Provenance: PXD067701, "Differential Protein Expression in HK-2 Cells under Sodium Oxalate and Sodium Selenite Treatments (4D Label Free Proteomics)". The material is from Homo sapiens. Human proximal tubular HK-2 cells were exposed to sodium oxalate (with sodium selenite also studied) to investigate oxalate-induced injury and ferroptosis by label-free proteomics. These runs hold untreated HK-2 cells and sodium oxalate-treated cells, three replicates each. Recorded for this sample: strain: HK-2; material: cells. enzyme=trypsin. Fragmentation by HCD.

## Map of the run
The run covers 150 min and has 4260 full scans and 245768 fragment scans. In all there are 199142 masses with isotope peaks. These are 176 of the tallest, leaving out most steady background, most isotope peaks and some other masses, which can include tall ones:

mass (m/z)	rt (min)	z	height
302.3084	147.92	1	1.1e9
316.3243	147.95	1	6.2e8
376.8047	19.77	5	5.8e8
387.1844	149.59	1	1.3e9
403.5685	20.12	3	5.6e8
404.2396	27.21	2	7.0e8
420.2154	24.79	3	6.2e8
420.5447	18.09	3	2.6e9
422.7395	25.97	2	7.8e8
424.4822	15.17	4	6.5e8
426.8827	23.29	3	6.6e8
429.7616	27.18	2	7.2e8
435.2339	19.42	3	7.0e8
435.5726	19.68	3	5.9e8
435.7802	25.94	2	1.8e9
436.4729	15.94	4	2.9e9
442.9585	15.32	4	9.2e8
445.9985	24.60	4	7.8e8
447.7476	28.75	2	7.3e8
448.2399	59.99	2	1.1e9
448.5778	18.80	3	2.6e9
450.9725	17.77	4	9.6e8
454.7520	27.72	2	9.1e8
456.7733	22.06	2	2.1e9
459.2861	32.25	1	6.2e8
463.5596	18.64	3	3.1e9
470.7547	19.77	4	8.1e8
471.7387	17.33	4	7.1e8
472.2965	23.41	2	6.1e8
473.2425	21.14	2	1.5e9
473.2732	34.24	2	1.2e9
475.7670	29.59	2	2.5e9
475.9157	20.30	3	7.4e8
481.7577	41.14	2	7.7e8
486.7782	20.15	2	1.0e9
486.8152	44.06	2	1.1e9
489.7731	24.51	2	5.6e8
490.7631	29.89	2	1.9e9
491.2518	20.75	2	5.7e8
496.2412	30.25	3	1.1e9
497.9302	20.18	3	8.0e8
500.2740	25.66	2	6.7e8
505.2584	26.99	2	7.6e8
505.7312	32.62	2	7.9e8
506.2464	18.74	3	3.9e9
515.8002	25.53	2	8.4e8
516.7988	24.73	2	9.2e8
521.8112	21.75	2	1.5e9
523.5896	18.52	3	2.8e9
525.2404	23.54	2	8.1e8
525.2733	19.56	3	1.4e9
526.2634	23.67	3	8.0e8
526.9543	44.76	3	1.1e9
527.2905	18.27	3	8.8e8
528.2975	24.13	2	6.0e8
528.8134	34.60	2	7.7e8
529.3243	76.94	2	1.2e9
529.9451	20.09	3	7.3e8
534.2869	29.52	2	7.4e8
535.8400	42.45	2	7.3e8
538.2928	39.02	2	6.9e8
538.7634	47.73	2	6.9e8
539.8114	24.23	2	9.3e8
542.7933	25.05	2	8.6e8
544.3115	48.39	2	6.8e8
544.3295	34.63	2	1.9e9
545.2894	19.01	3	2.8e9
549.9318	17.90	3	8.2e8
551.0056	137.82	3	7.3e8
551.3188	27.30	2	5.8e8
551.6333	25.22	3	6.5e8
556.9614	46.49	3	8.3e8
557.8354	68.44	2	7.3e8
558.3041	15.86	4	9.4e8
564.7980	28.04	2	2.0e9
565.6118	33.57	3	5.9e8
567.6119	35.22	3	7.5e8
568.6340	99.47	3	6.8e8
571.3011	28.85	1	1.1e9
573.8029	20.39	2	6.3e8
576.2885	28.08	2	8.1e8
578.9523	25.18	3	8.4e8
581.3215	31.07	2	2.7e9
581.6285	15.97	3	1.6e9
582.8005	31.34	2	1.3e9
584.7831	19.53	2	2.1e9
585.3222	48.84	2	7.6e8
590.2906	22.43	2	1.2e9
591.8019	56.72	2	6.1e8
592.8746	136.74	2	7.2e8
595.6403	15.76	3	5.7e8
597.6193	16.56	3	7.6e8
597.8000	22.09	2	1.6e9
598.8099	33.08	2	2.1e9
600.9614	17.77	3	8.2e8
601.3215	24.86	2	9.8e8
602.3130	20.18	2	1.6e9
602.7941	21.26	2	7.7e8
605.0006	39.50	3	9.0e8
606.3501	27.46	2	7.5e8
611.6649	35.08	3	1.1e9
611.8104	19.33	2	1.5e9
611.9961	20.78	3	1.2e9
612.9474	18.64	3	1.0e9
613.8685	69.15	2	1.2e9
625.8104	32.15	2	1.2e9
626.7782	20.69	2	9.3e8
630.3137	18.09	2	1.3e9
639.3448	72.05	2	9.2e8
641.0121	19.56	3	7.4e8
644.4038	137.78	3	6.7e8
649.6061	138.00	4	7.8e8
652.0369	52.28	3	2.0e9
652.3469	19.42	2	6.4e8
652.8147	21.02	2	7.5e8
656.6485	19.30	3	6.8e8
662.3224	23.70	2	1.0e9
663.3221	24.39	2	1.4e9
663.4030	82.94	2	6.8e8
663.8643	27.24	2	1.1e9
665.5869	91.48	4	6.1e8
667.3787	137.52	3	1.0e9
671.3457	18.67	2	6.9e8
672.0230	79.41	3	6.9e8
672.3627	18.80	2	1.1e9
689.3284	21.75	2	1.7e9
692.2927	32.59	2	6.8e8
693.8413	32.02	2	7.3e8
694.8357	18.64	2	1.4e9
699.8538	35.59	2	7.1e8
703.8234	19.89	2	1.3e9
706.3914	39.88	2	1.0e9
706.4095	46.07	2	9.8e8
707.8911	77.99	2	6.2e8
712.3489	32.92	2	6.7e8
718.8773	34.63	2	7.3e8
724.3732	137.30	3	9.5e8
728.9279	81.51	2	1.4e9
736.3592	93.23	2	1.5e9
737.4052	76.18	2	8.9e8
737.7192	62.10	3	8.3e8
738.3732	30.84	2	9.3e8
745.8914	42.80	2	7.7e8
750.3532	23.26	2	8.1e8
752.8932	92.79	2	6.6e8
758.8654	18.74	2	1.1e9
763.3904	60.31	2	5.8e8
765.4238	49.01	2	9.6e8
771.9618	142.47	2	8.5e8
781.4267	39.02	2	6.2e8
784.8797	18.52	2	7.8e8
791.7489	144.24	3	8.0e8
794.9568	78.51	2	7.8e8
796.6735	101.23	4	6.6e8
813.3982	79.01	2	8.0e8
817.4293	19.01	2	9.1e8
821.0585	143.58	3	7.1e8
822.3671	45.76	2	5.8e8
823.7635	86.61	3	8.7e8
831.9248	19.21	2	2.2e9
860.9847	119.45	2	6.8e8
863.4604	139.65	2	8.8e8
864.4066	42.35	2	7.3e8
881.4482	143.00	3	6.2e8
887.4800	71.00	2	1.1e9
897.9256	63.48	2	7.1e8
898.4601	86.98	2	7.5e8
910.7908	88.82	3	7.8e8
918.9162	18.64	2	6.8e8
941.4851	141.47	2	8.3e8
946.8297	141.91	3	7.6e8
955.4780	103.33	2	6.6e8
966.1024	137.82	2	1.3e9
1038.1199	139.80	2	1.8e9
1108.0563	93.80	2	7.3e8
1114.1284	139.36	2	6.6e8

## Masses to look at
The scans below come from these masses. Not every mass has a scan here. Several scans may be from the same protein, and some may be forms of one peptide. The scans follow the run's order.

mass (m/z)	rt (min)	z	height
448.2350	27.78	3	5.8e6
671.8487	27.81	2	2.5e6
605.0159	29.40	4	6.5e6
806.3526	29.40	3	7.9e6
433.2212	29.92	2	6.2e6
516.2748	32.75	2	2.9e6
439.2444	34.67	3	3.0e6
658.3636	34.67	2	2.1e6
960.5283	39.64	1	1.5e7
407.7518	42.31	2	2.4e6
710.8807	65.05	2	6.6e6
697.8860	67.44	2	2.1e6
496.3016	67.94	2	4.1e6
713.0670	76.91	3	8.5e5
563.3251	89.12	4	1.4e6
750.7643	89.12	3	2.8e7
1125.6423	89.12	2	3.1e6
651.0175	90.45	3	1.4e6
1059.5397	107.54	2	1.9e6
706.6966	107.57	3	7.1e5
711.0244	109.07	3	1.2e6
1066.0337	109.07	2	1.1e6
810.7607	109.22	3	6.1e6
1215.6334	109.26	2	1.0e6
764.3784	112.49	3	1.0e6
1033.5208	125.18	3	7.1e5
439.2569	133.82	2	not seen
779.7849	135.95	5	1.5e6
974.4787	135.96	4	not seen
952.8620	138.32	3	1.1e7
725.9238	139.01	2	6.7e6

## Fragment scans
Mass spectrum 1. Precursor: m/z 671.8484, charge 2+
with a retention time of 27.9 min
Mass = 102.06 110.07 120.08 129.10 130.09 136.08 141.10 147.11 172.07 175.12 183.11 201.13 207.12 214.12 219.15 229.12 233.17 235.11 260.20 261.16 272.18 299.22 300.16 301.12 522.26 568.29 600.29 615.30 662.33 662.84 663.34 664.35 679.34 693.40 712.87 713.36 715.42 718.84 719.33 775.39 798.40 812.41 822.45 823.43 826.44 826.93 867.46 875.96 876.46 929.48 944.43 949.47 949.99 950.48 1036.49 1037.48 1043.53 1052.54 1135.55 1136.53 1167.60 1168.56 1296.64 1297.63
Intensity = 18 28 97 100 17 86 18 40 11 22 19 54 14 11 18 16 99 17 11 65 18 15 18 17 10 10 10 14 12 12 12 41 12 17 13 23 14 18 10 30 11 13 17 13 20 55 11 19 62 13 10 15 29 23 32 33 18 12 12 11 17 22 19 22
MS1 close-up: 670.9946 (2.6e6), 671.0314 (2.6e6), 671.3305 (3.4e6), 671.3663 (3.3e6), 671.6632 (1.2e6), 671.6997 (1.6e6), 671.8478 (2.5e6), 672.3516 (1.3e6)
Fragment matches: 129.10 = y(1)-18; 120.08 = imm. F; 664.35 = y(5); 147.11 = y(1); 775.39 = y(6)-17; 110.07 = imm. H; 272.18 = a(2); 1043.53 = y(8); 130.09 = y(1)-17; 615.30 = y(9)^2+; 929.48 = y(7); 663.34 = precursor-17^2+; 679.34 = b(5); 662.84 = precursor-18^2+; 260.20 = y(2); 522.26 = y(8)^2+
Best match: IWNHQPC(cam)FLK
How sure: secure
Competing matches: n/a
Protein: Vesicular integral-membrane protein VIP36 (LMAN2, Q12907)

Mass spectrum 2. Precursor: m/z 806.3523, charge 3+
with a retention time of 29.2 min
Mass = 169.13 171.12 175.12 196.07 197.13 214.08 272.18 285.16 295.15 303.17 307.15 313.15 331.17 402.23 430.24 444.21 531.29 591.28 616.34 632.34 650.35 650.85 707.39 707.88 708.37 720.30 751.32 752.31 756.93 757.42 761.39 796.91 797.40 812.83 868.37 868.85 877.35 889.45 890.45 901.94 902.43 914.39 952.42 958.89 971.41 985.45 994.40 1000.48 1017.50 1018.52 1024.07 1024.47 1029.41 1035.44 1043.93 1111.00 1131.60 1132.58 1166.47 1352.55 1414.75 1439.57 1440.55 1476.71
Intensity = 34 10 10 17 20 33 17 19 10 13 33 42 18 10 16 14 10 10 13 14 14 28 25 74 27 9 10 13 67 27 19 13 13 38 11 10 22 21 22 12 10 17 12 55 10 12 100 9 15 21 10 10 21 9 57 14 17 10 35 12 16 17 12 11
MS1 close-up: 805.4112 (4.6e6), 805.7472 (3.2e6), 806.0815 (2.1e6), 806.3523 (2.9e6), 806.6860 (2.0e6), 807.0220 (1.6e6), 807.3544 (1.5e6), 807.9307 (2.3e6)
Fragment matches: 994.40 = y(15)^2+; 1043.93 = y(16)^2+; 958.89 = y(14)^2+; 313.15 = b(4)-18; 812.83 = y(12)^2+; 1166.47 = y(8); 307.15 = y(2); 214.08 = b(3)-18; 877.35 = y(13)^2+; 1029.41 = y(7); 331.17 = b(4); 1439.57 = y(10); 914.39 = y(6); 444.21 = y(3); 303.17 = a(4); 1352.55 = y(9); 751.32 = y(5); 591.28 = y(4); 868.85 = y(13)-17^2+; 1035.44 = y(16)-17^2+; 720.30 = y(10)^2+
Best match: GSSVVAYEGQSWHDYC(cam)FHC(cam)K
How sure: secure
Competing matches: n/a
Protein: Isoform 1 of Four and a half LIM domains protein 1 (FHL1, Q13642-1) (or a close relative)

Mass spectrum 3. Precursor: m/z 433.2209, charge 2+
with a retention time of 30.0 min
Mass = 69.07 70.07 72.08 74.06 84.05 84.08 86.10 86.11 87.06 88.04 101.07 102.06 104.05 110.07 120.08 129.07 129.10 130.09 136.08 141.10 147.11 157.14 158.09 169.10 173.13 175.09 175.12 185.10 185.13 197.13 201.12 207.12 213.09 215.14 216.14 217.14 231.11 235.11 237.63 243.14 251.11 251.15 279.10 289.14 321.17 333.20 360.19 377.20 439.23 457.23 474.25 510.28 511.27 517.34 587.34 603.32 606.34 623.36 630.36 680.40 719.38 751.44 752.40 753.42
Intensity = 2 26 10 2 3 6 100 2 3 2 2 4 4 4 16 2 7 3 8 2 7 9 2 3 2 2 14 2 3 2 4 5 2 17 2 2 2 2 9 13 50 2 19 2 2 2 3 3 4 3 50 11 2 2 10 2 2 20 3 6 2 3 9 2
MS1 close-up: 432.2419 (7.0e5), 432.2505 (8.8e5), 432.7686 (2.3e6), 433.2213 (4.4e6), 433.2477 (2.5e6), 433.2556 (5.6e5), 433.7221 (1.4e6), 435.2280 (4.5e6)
Fragment matches: 86.10 = imm. L/I; 474.25 = y(4); 251.11 = a(2); 70.07 = imm. P; 279.10 = b(2); 175.12 = y(1); 587.34 = y(5); 237.63 = y(4)^2+; 136.08 = imm. Y; 104.05 = imm. M; 457.23 = y(4)-17; 169.10 = PA internal; 377.20 = y(3); 88.04 = a(1); 158.09 = y(1)-17; 141.10 = PA-28 internal; 289.14 = y(2)-17
Best match: DYLPAMR
How sure: probable
Competing matches: n/a
Protein: E3 ubiquitin-protein ligase HUWE1 (HUWE1, Q7Z6Z7)

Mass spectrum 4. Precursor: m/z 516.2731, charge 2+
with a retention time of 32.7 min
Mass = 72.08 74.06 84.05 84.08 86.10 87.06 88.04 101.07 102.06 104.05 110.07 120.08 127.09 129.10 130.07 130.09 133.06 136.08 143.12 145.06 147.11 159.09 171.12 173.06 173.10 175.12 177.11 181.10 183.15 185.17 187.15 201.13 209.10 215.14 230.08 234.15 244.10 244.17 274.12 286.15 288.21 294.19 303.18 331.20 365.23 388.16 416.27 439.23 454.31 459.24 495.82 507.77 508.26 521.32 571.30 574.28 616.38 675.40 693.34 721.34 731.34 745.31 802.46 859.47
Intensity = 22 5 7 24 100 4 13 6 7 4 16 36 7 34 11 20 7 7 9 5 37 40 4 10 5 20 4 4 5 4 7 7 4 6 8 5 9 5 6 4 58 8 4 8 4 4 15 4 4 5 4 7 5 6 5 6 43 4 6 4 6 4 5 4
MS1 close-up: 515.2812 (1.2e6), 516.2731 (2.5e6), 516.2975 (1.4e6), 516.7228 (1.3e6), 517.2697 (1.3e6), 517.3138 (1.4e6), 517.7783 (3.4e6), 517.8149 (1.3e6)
Fragment matches: 86.10 = imm. L/I; 616.38 = y(5); 159.09 = imm. W; 72.08 = imm. V; 175.12 = y(1); 416.27 = y(3); 88.04 = a(1); 173.06 = b(2); 230.08 = b(3); 84.05 = imm. Q-17; 101.07 = imm. Q; 802.46 = y(6); 145.06 = a(2); 74.06 = imm. T; 303.18 = y(2); 286.15 = y(2)-17
Best match: DGGWTVIQR
How sure: secure
Competing matches: n/a
Protein: Angiopoietin-related protein 4 (ANGPTL4, Q9BY76)

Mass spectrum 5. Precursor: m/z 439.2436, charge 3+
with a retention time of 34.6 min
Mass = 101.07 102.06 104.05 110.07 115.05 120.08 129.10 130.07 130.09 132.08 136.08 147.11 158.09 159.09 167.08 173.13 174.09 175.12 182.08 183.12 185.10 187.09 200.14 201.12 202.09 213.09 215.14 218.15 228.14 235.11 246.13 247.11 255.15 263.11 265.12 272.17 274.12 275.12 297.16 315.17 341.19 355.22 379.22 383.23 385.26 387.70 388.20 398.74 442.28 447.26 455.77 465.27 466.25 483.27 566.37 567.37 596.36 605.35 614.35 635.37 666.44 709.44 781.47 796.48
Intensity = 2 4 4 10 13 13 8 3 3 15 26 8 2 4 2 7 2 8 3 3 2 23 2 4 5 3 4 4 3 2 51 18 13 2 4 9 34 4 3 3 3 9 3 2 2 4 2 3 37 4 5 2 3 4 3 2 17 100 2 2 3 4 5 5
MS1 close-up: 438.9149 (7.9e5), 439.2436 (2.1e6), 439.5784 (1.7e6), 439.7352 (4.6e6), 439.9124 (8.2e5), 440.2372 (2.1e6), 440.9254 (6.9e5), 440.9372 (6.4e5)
Fragment matches: 136.08 = imm. Y; 596.36 = y(5); 110.07 = imm. H; 355.22 = y(3); 129.10 = y(1)-18; 147.11 = y(1); 796.48 = y(7); 455.77 = y(8)^2+; 218.15 = y(2); 265.12 = a(2); 709.44 = y(6); 447.26 = y(8)-17^2+; 483.27 = y(4); 102.06 = a(1); 201.12 = y(2)-17; 315.17 = LNS internal; 130.09 = y(1)-17; 466.25 = y(4)-17; 398.74 = y(7)^2+; 297.16 = LNS-18 internal; 379.22 = LQH internal; 465.27 = y(4)-18; 101.07 = imm. Q; 200.14 = y(2)-18; 388.20 = b(3)-18
Best match: EYLNSILQHAK
How sure: secure
Competing matches: n/a
Protein: SWI/SNF-related matrix-associated actin-dependent regulator of chromatin subfamily A member 4 (SMARCA4, P51532) (or a close relative)

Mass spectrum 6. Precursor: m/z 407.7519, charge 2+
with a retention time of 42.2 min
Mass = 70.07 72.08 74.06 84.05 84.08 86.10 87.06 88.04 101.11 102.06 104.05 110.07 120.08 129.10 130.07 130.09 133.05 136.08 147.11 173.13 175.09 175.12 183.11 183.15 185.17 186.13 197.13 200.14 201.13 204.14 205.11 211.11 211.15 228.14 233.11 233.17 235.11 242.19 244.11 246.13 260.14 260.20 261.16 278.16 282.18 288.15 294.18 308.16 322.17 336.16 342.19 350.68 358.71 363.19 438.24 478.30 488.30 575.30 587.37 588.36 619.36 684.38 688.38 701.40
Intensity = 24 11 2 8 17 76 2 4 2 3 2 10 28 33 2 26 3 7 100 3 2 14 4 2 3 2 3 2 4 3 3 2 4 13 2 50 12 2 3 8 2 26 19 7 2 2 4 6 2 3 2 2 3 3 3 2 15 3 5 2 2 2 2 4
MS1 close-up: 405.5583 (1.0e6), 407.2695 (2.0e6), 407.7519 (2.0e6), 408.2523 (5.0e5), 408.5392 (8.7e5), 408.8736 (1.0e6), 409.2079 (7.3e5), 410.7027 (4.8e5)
Fragment matches: 147.11 = y(1); 86.10 = imm. L/I; 129.10 = y(1)-18; 130.09 = y(1)-17; 70.07 = imm. P; 84.08 = imm. K-17; 488.30 = y(4); 228.14 = b(2); 72.08 = imm. V; 278.16 = y(2); 587.37 = y(5); 294.18 = y(5)^2+; 701.40 = y(6); 211.15 = PL internal; 197.13 = VP internal; 211.11 = b(2)-17; 104.05 = imm. M; 342.19 = PLM internal; 87.06 = imm. N; 684.38 = y(6)-17; 101.11 = imm. K; 200.14 = a(2)
Best match: LNVPLMK
How sure: probable
Competing matches: n/a
Protein: Small ribosomal subunit protein uS5m (MRPS5, P82675)

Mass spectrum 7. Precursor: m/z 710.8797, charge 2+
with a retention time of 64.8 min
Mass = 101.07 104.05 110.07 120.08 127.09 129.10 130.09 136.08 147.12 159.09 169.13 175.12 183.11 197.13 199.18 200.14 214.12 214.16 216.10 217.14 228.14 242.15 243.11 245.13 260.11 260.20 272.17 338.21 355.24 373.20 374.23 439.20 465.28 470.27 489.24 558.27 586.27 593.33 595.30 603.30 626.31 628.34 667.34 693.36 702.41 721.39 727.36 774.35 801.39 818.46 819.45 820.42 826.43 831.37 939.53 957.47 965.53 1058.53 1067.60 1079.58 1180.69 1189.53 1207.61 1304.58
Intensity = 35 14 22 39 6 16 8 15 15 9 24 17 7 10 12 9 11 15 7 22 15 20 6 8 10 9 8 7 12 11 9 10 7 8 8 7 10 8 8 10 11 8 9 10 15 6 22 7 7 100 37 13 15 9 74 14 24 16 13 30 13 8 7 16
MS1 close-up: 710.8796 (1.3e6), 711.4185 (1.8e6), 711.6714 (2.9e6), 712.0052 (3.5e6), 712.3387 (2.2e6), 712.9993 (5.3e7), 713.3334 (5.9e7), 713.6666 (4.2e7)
Fragment matches: 818.46 = y(7); 120.08 = imm. F; 101.07 = imm. Q; 1079.58 = y(9); 965.53 = y(8); 175.12 = y(1); 957.47 = b(9)-18; 214.12 = b(3); 603.30 = b(6); 439.20 = b(5)-17; 586.27 = b(6)-17; 595.30 = y(10)-18^2+; 1207.61 = y(10); 721.39 = y(6)
Best match: GGVQNFPQFSALR
How sure: secure
Competing matches: n/a
Protein: E3 ubiquitin-protein ligase HUWE1 (HUWE1, Q7Z6Z7)

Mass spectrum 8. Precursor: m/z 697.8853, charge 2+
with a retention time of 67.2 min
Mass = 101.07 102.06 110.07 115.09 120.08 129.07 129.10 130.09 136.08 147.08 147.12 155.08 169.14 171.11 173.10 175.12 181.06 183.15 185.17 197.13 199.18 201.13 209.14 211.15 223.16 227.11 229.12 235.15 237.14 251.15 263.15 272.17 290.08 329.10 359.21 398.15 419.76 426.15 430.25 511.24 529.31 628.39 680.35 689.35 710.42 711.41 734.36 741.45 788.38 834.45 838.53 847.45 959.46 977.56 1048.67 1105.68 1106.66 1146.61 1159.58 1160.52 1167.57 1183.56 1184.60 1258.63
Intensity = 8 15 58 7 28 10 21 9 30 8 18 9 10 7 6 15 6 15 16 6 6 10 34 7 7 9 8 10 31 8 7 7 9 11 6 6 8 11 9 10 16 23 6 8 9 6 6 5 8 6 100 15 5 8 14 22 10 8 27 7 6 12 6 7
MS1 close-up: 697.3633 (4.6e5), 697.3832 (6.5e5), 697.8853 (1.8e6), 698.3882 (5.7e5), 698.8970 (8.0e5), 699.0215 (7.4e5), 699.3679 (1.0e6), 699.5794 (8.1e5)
Fragment matches: 838.53 = y(8); 628.39 = y(6); 1105.68 = y(11); 529.31 = y(5); 102.06 = a(1); 175.12 = y(1); 1048.67 = y(10); 329.10 = b(3)-18; 426.15 = b(4)-18; 290.08 = b(2); 430.25 = y(4); 419.76 = y(8)^2+; 272.17 = y(2); 359.21 = y(3)
Best match: EC(cam)GPLPIVVASPR
How sure: secure
Competing matches: n/a
Protein: Small ribosomal subunit protein uS5m (MRPS5, P82675)

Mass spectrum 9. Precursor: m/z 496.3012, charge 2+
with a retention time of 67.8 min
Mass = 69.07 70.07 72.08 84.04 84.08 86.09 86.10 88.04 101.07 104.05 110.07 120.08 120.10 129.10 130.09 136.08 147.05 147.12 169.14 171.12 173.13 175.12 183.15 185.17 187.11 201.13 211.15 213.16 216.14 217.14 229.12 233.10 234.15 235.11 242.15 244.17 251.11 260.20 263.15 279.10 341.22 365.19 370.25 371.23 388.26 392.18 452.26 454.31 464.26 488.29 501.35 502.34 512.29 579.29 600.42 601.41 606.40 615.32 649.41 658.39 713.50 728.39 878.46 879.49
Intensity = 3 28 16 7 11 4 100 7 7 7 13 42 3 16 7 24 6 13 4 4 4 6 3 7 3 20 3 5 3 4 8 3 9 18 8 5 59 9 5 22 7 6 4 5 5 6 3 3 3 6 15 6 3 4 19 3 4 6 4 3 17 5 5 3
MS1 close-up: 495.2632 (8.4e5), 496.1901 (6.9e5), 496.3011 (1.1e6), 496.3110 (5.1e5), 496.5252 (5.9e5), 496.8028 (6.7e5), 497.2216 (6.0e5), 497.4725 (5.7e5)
Fragment matches: 86.10 = imm. L/I; 251.11 = a(2); 136.08 = imm. Y; 279.10 = b(2); 600.42 = y(5); 713.50 = y(6); 72.08 = imm. V; 129.10 = y(1)-18; 147.12 = y(1); 84.08 = imm. K-17; 260.20 = y(2); 242.15 = IQ internal; 130.09 = y(1)-17; 185.17 = LV-28 internal; 84.04 = imm. Q-17; 88.04 = a(1); 101.07 = imm. Q; 341.22 = VIQ internal; 392.18 = b(3); 213.16 = LV internal; 388.26 = y(3); 370.25 = y(3)-18; 454.31 = LVIQ internal
Best match: DYLVIQIK
How sure: secure
Competing matches: n/a
Protein: Ubiquitin carboxyl-terminal hydrolase 5 (USP5, P45974)

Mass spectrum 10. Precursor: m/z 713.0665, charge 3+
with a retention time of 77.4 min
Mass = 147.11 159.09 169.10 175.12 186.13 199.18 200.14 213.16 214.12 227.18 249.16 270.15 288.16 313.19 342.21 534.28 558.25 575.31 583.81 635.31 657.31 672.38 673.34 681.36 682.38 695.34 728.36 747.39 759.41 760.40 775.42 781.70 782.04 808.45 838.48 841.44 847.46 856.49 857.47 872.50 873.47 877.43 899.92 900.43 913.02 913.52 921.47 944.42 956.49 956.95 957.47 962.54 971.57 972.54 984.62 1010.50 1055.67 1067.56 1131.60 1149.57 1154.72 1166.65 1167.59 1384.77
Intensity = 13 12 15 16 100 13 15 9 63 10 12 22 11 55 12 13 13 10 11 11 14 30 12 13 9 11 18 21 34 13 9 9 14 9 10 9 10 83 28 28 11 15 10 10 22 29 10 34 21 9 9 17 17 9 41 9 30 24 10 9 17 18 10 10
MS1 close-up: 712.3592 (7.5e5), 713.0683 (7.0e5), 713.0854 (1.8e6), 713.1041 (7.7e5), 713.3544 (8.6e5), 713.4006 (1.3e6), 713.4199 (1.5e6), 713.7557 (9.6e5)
Fragment matches: 759.41 = y(7); 672.38 = y(6); 872.50 = y(8); 1067.56 = b(10); 1166.65 = b(11); 971.57 = y(9); 175.12 = y(1); 534.28 = b(10)^2+; 873.47 = b(17)-17^2+; 583.81 = b(11)^2+; 288.16 = y(5)^2+; 575.31 = y(5)
Best match: LSRPQDALEGVVLSPSLEAR
How sure: favoured
Competing matches: n/a
Protein: ATPase family AAA domain-containing protein 3A (ATAD3A, Q9NVI7), if the peptide is right

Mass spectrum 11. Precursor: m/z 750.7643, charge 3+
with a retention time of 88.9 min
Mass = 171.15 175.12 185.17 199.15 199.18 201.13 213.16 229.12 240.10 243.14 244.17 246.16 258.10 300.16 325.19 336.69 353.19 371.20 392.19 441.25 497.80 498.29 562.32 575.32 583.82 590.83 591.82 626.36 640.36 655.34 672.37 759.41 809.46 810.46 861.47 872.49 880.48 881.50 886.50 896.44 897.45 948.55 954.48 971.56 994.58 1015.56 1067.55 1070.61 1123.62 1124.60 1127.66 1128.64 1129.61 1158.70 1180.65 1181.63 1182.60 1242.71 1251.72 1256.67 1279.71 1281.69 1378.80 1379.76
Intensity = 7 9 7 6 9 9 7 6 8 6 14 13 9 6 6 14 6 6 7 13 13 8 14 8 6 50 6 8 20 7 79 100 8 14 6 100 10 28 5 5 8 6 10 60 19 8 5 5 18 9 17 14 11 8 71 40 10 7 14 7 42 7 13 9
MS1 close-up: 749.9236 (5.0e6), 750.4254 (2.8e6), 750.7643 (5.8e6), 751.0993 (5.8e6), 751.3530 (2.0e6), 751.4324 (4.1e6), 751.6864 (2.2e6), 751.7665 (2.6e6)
Fragment matches: 759.41 = y(7); 872.49 = y(8); 672.37 = y(6); 1180.65 = b(11); 971.56 = y(9); 590.83 = b(11)^2+; 1279.71 = b(12); 881.50 = b(8); 640.36 = b(12)^2+; 994.58 = b(9); 1123.62 = b(10); 1127.66 = y(11); 810.46 = b(7); 336.69 = y(6)^2+; 1251.72 = a(12); 562.32 = b(10)^2+; 1378.80 = b(13); 497.80 = b(9)^2+; 246.16 = y(2); 441.25 = b(8)^2+; 199.18 = a(2); 201.13 = LS internal; 175.12 = y(1); 575.32 = y(5); 171.15 = VV-28 internal; 213.16 = VL internal; 655.34 = y(6)-17; 185.17 = VL-28 internal; 371.20 = y(7)-18^2+; 199.15 = VV internal; 243.14 = LE internal
Best match: LLSRPQDALEGVVLSPSLEAR
How sure: secure
Competing matches: n/a
Protein: ATPase family AAA domain-containing protein 3A (ATAD3A, Q9NVI7)

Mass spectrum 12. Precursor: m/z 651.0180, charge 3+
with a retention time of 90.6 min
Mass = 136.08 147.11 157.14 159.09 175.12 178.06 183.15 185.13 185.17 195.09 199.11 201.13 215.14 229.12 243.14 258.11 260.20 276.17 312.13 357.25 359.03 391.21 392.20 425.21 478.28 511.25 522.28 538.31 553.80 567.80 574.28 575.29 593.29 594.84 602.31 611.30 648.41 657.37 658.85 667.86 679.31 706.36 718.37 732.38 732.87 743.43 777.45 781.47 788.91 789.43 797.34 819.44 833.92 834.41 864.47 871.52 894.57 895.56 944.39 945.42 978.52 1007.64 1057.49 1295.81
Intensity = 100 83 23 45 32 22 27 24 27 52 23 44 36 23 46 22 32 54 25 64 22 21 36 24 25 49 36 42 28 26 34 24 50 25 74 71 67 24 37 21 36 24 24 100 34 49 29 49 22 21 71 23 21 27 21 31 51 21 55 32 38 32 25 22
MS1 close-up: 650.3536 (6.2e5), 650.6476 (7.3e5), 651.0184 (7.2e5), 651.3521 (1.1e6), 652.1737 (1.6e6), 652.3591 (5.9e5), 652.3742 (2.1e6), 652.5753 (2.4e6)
Fragment matches: 147.11 = y(1); 797.34 = b(7); 357.25 = y(3); 944.39 = b(8); 195.09 = b(2); 894.57 = y(8); 781.47 = y(7); 159.09 = imm. W; 1007.64 = y(9); 260.20 = y(2); 1057.49 = b(9)
Best match: GHATDEWFLLSSHIPLK
How sure: probable
Competing matches: n/a
Protein: Ras GTPase-activating protein 1 (RASA1, P20936)

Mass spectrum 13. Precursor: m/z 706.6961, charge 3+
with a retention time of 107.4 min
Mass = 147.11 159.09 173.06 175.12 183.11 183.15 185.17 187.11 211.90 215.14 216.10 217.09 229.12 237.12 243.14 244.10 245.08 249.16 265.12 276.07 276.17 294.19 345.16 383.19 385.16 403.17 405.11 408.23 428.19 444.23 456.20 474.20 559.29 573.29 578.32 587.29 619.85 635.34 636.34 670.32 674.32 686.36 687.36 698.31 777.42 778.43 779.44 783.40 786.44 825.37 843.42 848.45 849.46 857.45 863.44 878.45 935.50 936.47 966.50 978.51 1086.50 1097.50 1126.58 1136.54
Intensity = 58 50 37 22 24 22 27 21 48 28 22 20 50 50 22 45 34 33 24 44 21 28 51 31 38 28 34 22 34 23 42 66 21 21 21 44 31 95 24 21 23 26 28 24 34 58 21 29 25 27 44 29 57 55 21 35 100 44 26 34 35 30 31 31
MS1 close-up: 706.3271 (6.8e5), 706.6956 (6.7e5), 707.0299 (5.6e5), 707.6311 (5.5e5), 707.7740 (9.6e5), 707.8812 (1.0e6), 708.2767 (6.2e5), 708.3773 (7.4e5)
Fragment matches: 935.50 = y(11); 635.34 = y(7); 147.11 = y(1); 159.09 = imm. W; 237.12 = a(2); 878.45 = y(10); 428.19 = b(3); 783.40 = b(6); 265.12 = b(2); 578.32 = y(6); 670.32 = b(5)
Best match: TYYIELWDVGGSVGSASSVK
How sure: probable
Competing matches: n/a
Protein: Rab-like protein 3 (RABL3, Q5HYI8)

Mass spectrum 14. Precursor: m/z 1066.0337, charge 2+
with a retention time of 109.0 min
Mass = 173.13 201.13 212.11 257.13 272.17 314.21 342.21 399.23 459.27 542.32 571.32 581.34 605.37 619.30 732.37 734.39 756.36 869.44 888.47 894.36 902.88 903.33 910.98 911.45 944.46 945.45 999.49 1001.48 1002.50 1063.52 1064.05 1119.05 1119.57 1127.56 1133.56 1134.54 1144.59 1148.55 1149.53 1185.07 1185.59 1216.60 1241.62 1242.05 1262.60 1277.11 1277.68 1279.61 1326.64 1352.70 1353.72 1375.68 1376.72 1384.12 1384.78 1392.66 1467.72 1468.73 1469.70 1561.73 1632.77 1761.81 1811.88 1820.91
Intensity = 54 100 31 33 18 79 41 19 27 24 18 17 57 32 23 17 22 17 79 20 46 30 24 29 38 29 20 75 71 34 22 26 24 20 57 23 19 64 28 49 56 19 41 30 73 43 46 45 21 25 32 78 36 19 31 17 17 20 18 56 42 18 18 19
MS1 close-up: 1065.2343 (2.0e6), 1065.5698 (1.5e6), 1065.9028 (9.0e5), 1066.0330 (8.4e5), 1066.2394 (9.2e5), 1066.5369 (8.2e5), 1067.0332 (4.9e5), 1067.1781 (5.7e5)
Fragment matches: 888.47 = y(8); 1375.68 = y(12); 1262.60 = y(11); 1002.50 = y(9); 1133.56 = y(10); 1561.73 = y(13); 1632.77 = y(14); 257.13 = b(3); 756.36 = b(7); 571.32 = y(5); 1761.81 = y(15); 272.17 = y(2); 869.44 = b(8); 734.39 = y(6)
Best match: AGQLEAWLEMNPGYEVAPR
How sure: secure
Competing matches: n/a
Protein: SWI/SNF-related matrix-associated actin-dependent regulator of chromatin subfamily A member 4 (SMARCA4, P51532)

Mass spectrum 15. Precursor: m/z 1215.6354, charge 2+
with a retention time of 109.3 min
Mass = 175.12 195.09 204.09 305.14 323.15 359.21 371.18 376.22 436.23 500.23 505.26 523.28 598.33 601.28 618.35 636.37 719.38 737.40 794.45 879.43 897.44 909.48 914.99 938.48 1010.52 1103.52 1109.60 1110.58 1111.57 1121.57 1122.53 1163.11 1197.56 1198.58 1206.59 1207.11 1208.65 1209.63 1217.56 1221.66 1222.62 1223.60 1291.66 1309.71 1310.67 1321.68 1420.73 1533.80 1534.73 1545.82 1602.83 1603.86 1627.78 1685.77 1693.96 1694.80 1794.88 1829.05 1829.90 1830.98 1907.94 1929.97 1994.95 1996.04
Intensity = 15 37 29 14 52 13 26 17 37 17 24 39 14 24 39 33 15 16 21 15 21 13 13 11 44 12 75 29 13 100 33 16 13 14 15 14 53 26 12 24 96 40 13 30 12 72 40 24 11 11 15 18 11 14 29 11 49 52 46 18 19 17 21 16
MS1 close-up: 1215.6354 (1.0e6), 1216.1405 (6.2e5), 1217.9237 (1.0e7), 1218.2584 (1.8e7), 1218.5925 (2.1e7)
Fragment matches: 1121.57 = y(11); 1222.62 = y(12); 1109.60 = b(10); 1321.68 = y(13); 1208.65 = b(11); 323.15 = b(3); 1794.88 = b(17); 1010.52 = b(9); 1420.73 = y(14); 523.28 = b(5); 618.35 = b(6)-18; 436.23 = b(4); 195.09 = b(2); 636.37 = y(6); 1309.71 = b(12); 505.26 = b(5)-18; 1533.80 = y(15); 794.45 = y(8); 897.44 = b(8); 1907.94 = b(18); 376.22 = y(4); 737.40 = b(7); 719.38 = b(7)-18; 879.43 = b(8)-18; 1207.11 = precursor-17^2+; 305.14 = b(3)-18; 909.48 = y(9); 1291.66 = b(12)-18; 1103.52 = y(11)-18
Best match: GHQLSITC(cam)LVVTPDDSAIFSAAK
How sure: secure
Competing matches: n/a
Protein: U3 small nucleolar RNA-interacting protein 2 (RRP9, O43818)

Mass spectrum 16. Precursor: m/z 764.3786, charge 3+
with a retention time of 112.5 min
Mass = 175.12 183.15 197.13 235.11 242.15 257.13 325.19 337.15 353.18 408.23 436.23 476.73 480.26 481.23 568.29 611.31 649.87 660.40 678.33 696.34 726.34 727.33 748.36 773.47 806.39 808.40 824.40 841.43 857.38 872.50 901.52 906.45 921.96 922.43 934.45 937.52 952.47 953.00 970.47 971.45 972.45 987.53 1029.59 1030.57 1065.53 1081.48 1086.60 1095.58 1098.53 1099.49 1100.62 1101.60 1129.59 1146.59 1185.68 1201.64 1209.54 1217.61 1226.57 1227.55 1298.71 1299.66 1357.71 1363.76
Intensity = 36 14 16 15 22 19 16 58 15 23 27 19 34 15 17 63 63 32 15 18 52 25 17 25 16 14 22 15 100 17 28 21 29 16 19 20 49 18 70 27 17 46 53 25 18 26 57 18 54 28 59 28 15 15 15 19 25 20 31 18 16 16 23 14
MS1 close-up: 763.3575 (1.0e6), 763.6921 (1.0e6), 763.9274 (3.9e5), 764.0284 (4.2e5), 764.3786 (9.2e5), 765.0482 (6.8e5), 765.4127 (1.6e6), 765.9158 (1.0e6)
Fragment matches: 857.38 = y(7); 970.47 = y(8); 611.31 = y(5); 337.15 = b(3)-18; 1098.53 = y(9); 726.34 = y(6); 952.47 = b(8); 175.12 = y(1); 480.26 = y(4); 1226.57 = y(10); 436.23 = b(4)-18; 1081.48 = y(9)-17; 1209.54 = y(10)-17; 824.40 = b(7); 934.45 = b(8)-18; 476.73 = y(8)-18^2+; 696.34 = b(6); 1065.53 = b(9); 325.19 = PQV internal; 806.39 = b(7)-18; 678.33 = b(6)-18
Best match: EPQVNQQQLQQLMDMGFTR
How sure: probable
Competing matches: n/a
Protein: E3 ubiquitin-protein ligase HUWE1 (HUWE1, Q7Z6Z7)

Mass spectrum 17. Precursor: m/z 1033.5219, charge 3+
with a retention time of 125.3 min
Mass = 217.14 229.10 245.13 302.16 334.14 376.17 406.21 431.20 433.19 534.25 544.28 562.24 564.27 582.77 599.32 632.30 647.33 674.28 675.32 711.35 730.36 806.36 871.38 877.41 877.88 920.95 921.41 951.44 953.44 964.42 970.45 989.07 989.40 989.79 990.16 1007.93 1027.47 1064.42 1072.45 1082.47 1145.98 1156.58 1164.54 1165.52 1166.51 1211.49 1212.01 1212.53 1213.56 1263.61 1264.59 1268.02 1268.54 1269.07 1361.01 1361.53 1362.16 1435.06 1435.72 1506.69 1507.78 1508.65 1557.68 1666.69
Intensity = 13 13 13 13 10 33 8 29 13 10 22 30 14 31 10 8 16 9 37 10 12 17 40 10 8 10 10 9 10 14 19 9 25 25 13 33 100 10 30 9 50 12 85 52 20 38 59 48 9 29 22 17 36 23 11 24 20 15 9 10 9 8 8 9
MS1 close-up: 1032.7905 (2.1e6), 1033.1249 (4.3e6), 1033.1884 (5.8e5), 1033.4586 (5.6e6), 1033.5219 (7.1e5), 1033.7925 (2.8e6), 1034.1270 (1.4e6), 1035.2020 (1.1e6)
Fragment matches: none made
Best match: not identified

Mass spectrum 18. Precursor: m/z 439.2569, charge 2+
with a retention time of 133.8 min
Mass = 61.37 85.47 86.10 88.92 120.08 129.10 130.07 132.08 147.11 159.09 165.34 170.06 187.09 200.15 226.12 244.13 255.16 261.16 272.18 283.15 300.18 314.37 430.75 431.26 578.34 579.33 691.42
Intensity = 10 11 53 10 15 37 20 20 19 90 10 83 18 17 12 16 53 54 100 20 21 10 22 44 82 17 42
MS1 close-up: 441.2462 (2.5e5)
Fragment matches: 272.18 = a(2); 159.09 = imm. W; 578.34 = y(5); 261.16 = y(2); 86.10 = imm. L/I; 431.26 = y(4); 691.42 = y(6); 129.10 = y(1)-18; 430.75 = precursor-17^2+; 300.18 = b(2); 147.11 = y(1); 244.13 = y(2)-17; 120.08 = imm. F
Best match: WLFGINK
How sure: secure
Competing matches: n/a
Protein: ATPase family AAA domain-containing protein 3A (ATAD3A, Q9NVI7)

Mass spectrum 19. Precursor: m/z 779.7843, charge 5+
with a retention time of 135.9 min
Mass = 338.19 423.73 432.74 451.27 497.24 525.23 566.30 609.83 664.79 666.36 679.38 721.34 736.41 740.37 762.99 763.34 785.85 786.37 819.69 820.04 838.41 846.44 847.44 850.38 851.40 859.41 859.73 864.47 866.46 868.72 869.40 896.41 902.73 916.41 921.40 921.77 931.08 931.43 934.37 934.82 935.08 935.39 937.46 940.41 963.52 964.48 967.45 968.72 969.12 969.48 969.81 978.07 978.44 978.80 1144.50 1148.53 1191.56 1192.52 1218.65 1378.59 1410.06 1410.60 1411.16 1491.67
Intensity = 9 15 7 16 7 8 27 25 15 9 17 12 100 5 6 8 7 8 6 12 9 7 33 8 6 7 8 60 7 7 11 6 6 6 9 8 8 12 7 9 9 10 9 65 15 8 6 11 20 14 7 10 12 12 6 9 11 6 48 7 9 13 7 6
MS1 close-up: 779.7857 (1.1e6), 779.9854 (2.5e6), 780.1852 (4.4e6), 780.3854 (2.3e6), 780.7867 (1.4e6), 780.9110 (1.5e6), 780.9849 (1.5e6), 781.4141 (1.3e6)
Fragment matches: 736.41 = y(6); 940.41 = b(24)^3+; 864.47 = y(7); 847.44 = y(7)-17; 566.30 = y(4); 679.38 = y(5); 451.27 = y(3); 664.79 = b(10)^2+; 423.73 = y(7)-18^2+; 963.52 = y(8); 721.34 = b(11)^2+; 820.04 = b(20)^3+ 13C; 921.40 = b(23)^3+; 338.19 = y(2); 850.38 = b(13)^2+; 525.23 = b(4); 868.72 = b(21)^3+; 497.24 = a(4); 846.44 = y(7)-18; 785.85 = b(12)^2+; 432.74 = y(7)^2+; 819.69 = b(20)^3+; 967.45 = b(15)^2+; 762.99 = b(18)^3+
Best match: IC(cam)NHPYMFQHIEESFSEHLGFTGGIVQGLDLYR
How sure: secure
Competing matches: n/a
Protein: SWI/SNF-related matrix-associated actin-dependent regulator of chromatin subfamily A member 4 (SMARCA4, P51532)

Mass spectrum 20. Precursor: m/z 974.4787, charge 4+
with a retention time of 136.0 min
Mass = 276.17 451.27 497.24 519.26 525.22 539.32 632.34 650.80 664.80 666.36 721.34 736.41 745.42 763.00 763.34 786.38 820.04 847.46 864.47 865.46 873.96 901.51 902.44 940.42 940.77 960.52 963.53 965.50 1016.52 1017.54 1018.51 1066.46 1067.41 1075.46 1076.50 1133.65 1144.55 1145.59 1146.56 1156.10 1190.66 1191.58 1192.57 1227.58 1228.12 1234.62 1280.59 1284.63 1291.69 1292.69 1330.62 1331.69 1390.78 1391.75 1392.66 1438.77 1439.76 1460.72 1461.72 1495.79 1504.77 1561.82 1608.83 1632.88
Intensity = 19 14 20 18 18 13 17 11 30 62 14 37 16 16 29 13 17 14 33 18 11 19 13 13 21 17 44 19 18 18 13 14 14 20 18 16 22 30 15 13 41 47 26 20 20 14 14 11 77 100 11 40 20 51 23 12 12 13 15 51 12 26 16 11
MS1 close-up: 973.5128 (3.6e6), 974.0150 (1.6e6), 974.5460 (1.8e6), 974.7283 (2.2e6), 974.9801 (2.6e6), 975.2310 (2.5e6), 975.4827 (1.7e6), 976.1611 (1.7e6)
Same neutral mass as scan 19, in a different charge state and at about the same time. The peaks in common include scan 19's b(10)^2+, b(11)^2+, b(18)^3+, b(24)^3+, y(3), y(6), y(7) and y(8).
Fragment matches: 1292.69 = y(12) 13C; 1291.69 = y(12); 1495.79 = y(14); 963.53 = y(8); 1190.66 = y(11); 736.41 = y(6); 864.47 = y(7); 664.80 = b(10)^2+; 763.34 = b(18)^3+ 13C; 1227.58 = y(22)^2+; 497.24 = a(4); 1075.46 = b(17)^2+; 525.22 = b(4); 763.00 = b(18)^3+; 1133.65 = y(10); 721.34 = b(11)^2+; 451.27 = y(3); 1066.46 = b(17)-18^2+; 940.42 = b(24)^3+; 1438.77 = y(13)
Best match: IC(cam)NHPYMFQHIEESFSEHLGFTGGIVQGLDLYR
How sure: probable
Competing matches: n/a
Protein: SWI/SNF-related matrix-associated actin-dependent regulator of chromatin subfamily A member 4 (SMARCA4, P51532)

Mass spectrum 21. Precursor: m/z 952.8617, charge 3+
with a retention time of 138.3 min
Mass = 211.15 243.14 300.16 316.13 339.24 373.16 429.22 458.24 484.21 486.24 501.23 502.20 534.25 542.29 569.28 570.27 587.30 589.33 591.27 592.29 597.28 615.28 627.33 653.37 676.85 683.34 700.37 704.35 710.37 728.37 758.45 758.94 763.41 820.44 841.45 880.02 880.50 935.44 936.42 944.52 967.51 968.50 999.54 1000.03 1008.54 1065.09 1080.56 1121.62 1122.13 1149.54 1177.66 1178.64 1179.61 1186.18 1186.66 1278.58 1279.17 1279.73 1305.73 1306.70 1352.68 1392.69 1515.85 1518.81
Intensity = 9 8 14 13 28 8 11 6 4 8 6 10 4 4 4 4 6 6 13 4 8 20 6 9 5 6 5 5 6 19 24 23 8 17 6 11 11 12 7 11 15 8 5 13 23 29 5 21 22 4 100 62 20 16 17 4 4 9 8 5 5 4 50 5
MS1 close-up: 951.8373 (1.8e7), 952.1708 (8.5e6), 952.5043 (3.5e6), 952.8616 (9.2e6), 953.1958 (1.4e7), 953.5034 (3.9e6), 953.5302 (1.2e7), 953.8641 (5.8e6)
Fragment matches: 1177.66 = y(11); 1515.85 = y(14); 1065.09 = y(20)^2+; 758.45 = y(14)^2+; 1008.54 = y(19)^2+; 1121.62 = y(21)^2+; 615.28 = b(5); 728.37 = b(6); 820.44 = y(8); 967.51 = y(9); 300.16 = b(3); 1000.03 = y(19)-17^2+; 944.52 = y(18)^2+; 429.22 = WEL internal; 502.20 = GEWE internal; 211.15 = PL internal; 653.37 = y(12)^2+; 1305.73 = y(12); 486.24 = b(4); 763.41 = y(7); 597.28 = b(5)-18; 841.45 = b(7); 589.33 = y(11)^2+; 458.24 = a(4); 999.54 = y(19)-18^2+; 700.37 = a(6); 1080.56 = y(10)
Best match: IGEWELIQESGVPLKPLFGPGYTGIR
How sure: secure
Competing matches: n/a
Protein: Ubiquitin carboxyl-terminal hydrolase 5 (USP5, P45974)

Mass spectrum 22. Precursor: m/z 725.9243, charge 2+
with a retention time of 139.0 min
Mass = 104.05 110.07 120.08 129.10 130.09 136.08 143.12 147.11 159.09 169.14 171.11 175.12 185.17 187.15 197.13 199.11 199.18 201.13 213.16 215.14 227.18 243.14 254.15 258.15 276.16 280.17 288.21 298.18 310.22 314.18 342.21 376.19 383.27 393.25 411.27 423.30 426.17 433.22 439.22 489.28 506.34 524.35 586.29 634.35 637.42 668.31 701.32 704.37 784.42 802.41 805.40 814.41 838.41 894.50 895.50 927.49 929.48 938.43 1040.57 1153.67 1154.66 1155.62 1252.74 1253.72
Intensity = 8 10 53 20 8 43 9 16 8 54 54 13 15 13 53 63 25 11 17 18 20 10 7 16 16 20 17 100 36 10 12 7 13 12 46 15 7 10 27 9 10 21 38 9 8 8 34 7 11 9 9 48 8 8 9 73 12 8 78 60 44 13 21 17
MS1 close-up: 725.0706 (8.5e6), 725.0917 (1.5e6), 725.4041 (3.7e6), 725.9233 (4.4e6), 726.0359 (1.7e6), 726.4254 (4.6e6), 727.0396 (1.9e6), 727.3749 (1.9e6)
Fragment matches: 298.18 = b(3); 1040.57 = y(8); 927.49 = y(7); 199.11 = b(2); 1153.67 = y(9); 171.11 = a(2); 169.14 = PV-28 internal; 120.08 = imm. F; 197.13 = PV internal; 814.41 = y(6); 411.27 = b(4); 136.08 = imm. Y; 586.29 = y(4); 310.22 = PVL internal; 701.32 = y(5); 439.22 = y(3); 1252.74 = y(10); 524.35 = b(5); 129.10 = y(1)-18; 227.18 = LL internal; 280.17 = b(3)-18; 213.16 = VL internal; 276.16 = y(2); 258.15 = y(2)-18; 423.30 = PVLL internal; 185.17 = VL-28 internal; 383.27 = a(4); 342.21 = LID internal; 393.25 = b(4)-18; 506.34 = b(5)-18; 489.28 = LIDF internal; 130.09 = y(1)-17; 426.17 = DFY internal; 376.19 = IDF internal
Best match: TPVLLLIDFYEK
How sure: secure
Competing matches: n/a
Protein: E3 ubiquitin-protein ligase HUWE1 (HUWE1, Q7Z6Z7)

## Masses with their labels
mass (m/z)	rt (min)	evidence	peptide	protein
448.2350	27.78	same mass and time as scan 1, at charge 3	IWNHQPC(cam)FLK	LMAN2
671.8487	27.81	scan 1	IWNHQPC(cam)FLK	LMAN2
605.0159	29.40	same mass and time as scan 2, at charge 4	GSSVVAYEGQSWHDYC(cam)FHC(cam)K	FHL1 (or a close relative)
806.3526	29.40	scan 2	GSSVVAYEGQSWHDYC(cam)FHC(cam)K	FHL1 (or a close relative)
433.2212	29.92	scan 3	DYLPAMR	HUWE1
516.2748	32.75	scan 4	DGGWTVIQR	ANGPTL4
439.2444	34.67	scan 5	EYLNSILQHAK	SMARCA4 (or a close relative)
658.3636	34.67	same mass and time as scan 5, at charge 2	EYLNSILQHAK	SMARCA4 (or a close relative)
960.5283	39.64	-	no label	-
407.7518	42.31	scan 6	LNVPLMK	MRPS5
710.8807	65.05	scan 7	GGVQNFPQFSALR	HUWE1
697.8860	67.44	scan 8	EC(cam)GPLPIVVASPR	MRPS5
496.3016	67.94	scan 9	DYLVIQIK	USP5
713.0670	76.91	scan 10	LSRPQDALEGVVLSPSLEAR (uncertain)	ATAD3A, if the peptide is right
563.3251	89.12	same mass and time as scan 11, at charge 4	LLSRPQDALEGVVLSPSLEAR	ATAD3A
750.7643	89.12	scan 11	LLSRPQDALEGVVLSPSLEAR	ATAD3A
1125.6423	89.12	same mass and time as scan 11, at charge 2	LLSRPQDALEGVVLSPSLEAR	ATAD3A
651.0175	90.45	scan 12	GHATDEWFLLSSHIPLK	RASA1
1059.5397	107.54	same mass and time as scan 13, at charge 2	TYYIELWDVGGSVGSASSVK	RABL3
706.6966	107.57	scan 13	TYYIELWDVGGSVGSASSVK	RABL3
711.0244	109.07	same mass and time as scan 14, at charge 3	AGQLEAWLEMNPGYEVAPR	SMARCA4
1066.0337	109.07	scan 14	AGQLEAWLEMNPGYEVAPR	SMARCA4
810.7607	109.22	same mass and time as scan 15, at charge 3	GHQLSITC(cam)LVVTPDDSAIFSAAK	RRP9
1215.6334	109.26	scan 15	GHQLSITC(cam)LVVTPDDSAIFSAAK	RRP9
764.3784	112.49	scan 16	EPQVNQQQLQQLMDMGFTR	HUWE1
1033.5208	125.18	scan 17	no label	-
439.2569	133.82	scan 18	WLFGINK	ATAD3A
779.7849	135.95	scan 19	IC(cam)NHPYMFQHIEESFSEHLGFTGGIVQGLDLYR	SMARCA4
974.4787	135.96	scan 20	IC(cam)NHPYMFQHIEESFSEHLGFTGGIVQGLDLYR	SMARCA4
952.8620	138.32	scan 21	IGEWELIQESGVPLKPLFGPGYTGIR	USP5
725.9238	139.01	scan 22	TPVLLLIDFYEK	HUWE1

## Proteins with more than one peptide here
- Scans 3, 7, 16 and 22: 4 peptides of E3 ubiquitin-protein ligase HUWE1 (HUWE1, Q7Z6Z7). These scans cover residues 638-644, 1228-1240, 1314-1332 and 1584-1595 of its 4374 residues.
- Scans 5, 14, 19 and 20: 3 peptides of SWI/SNF-related matrix-associated actin-dependent regulator of chromatin subfamily A member 4 (SMARCA4, P51532). These scans cover residues 474-484, 636-654 and 1045-1077 of its 1647 residues. 1 of the peptides could also come from a close relative.
- Scans 6 and 8: 2 peptides of Small ribosomal subunit protein uS5m (MRPS5, P82675). These scans cover residues 144-150 and 376-388 of its 430 residues.
- Scans 9 and 21: 2 peptides of Ubiquitin carboxyl-terminal hydrolase 5 (USP5, P45974). These scans cover residues 304-329 and 567-574 of its 858 residues.
- Scans 11 and 18: 2 peptides of ATPase family AAA domain-containing protein 3A (ATAD3A, Q9NVI7). These scans cover residues 3-9 and 307-327 of its 586 residues. Scan 10 may belong here too.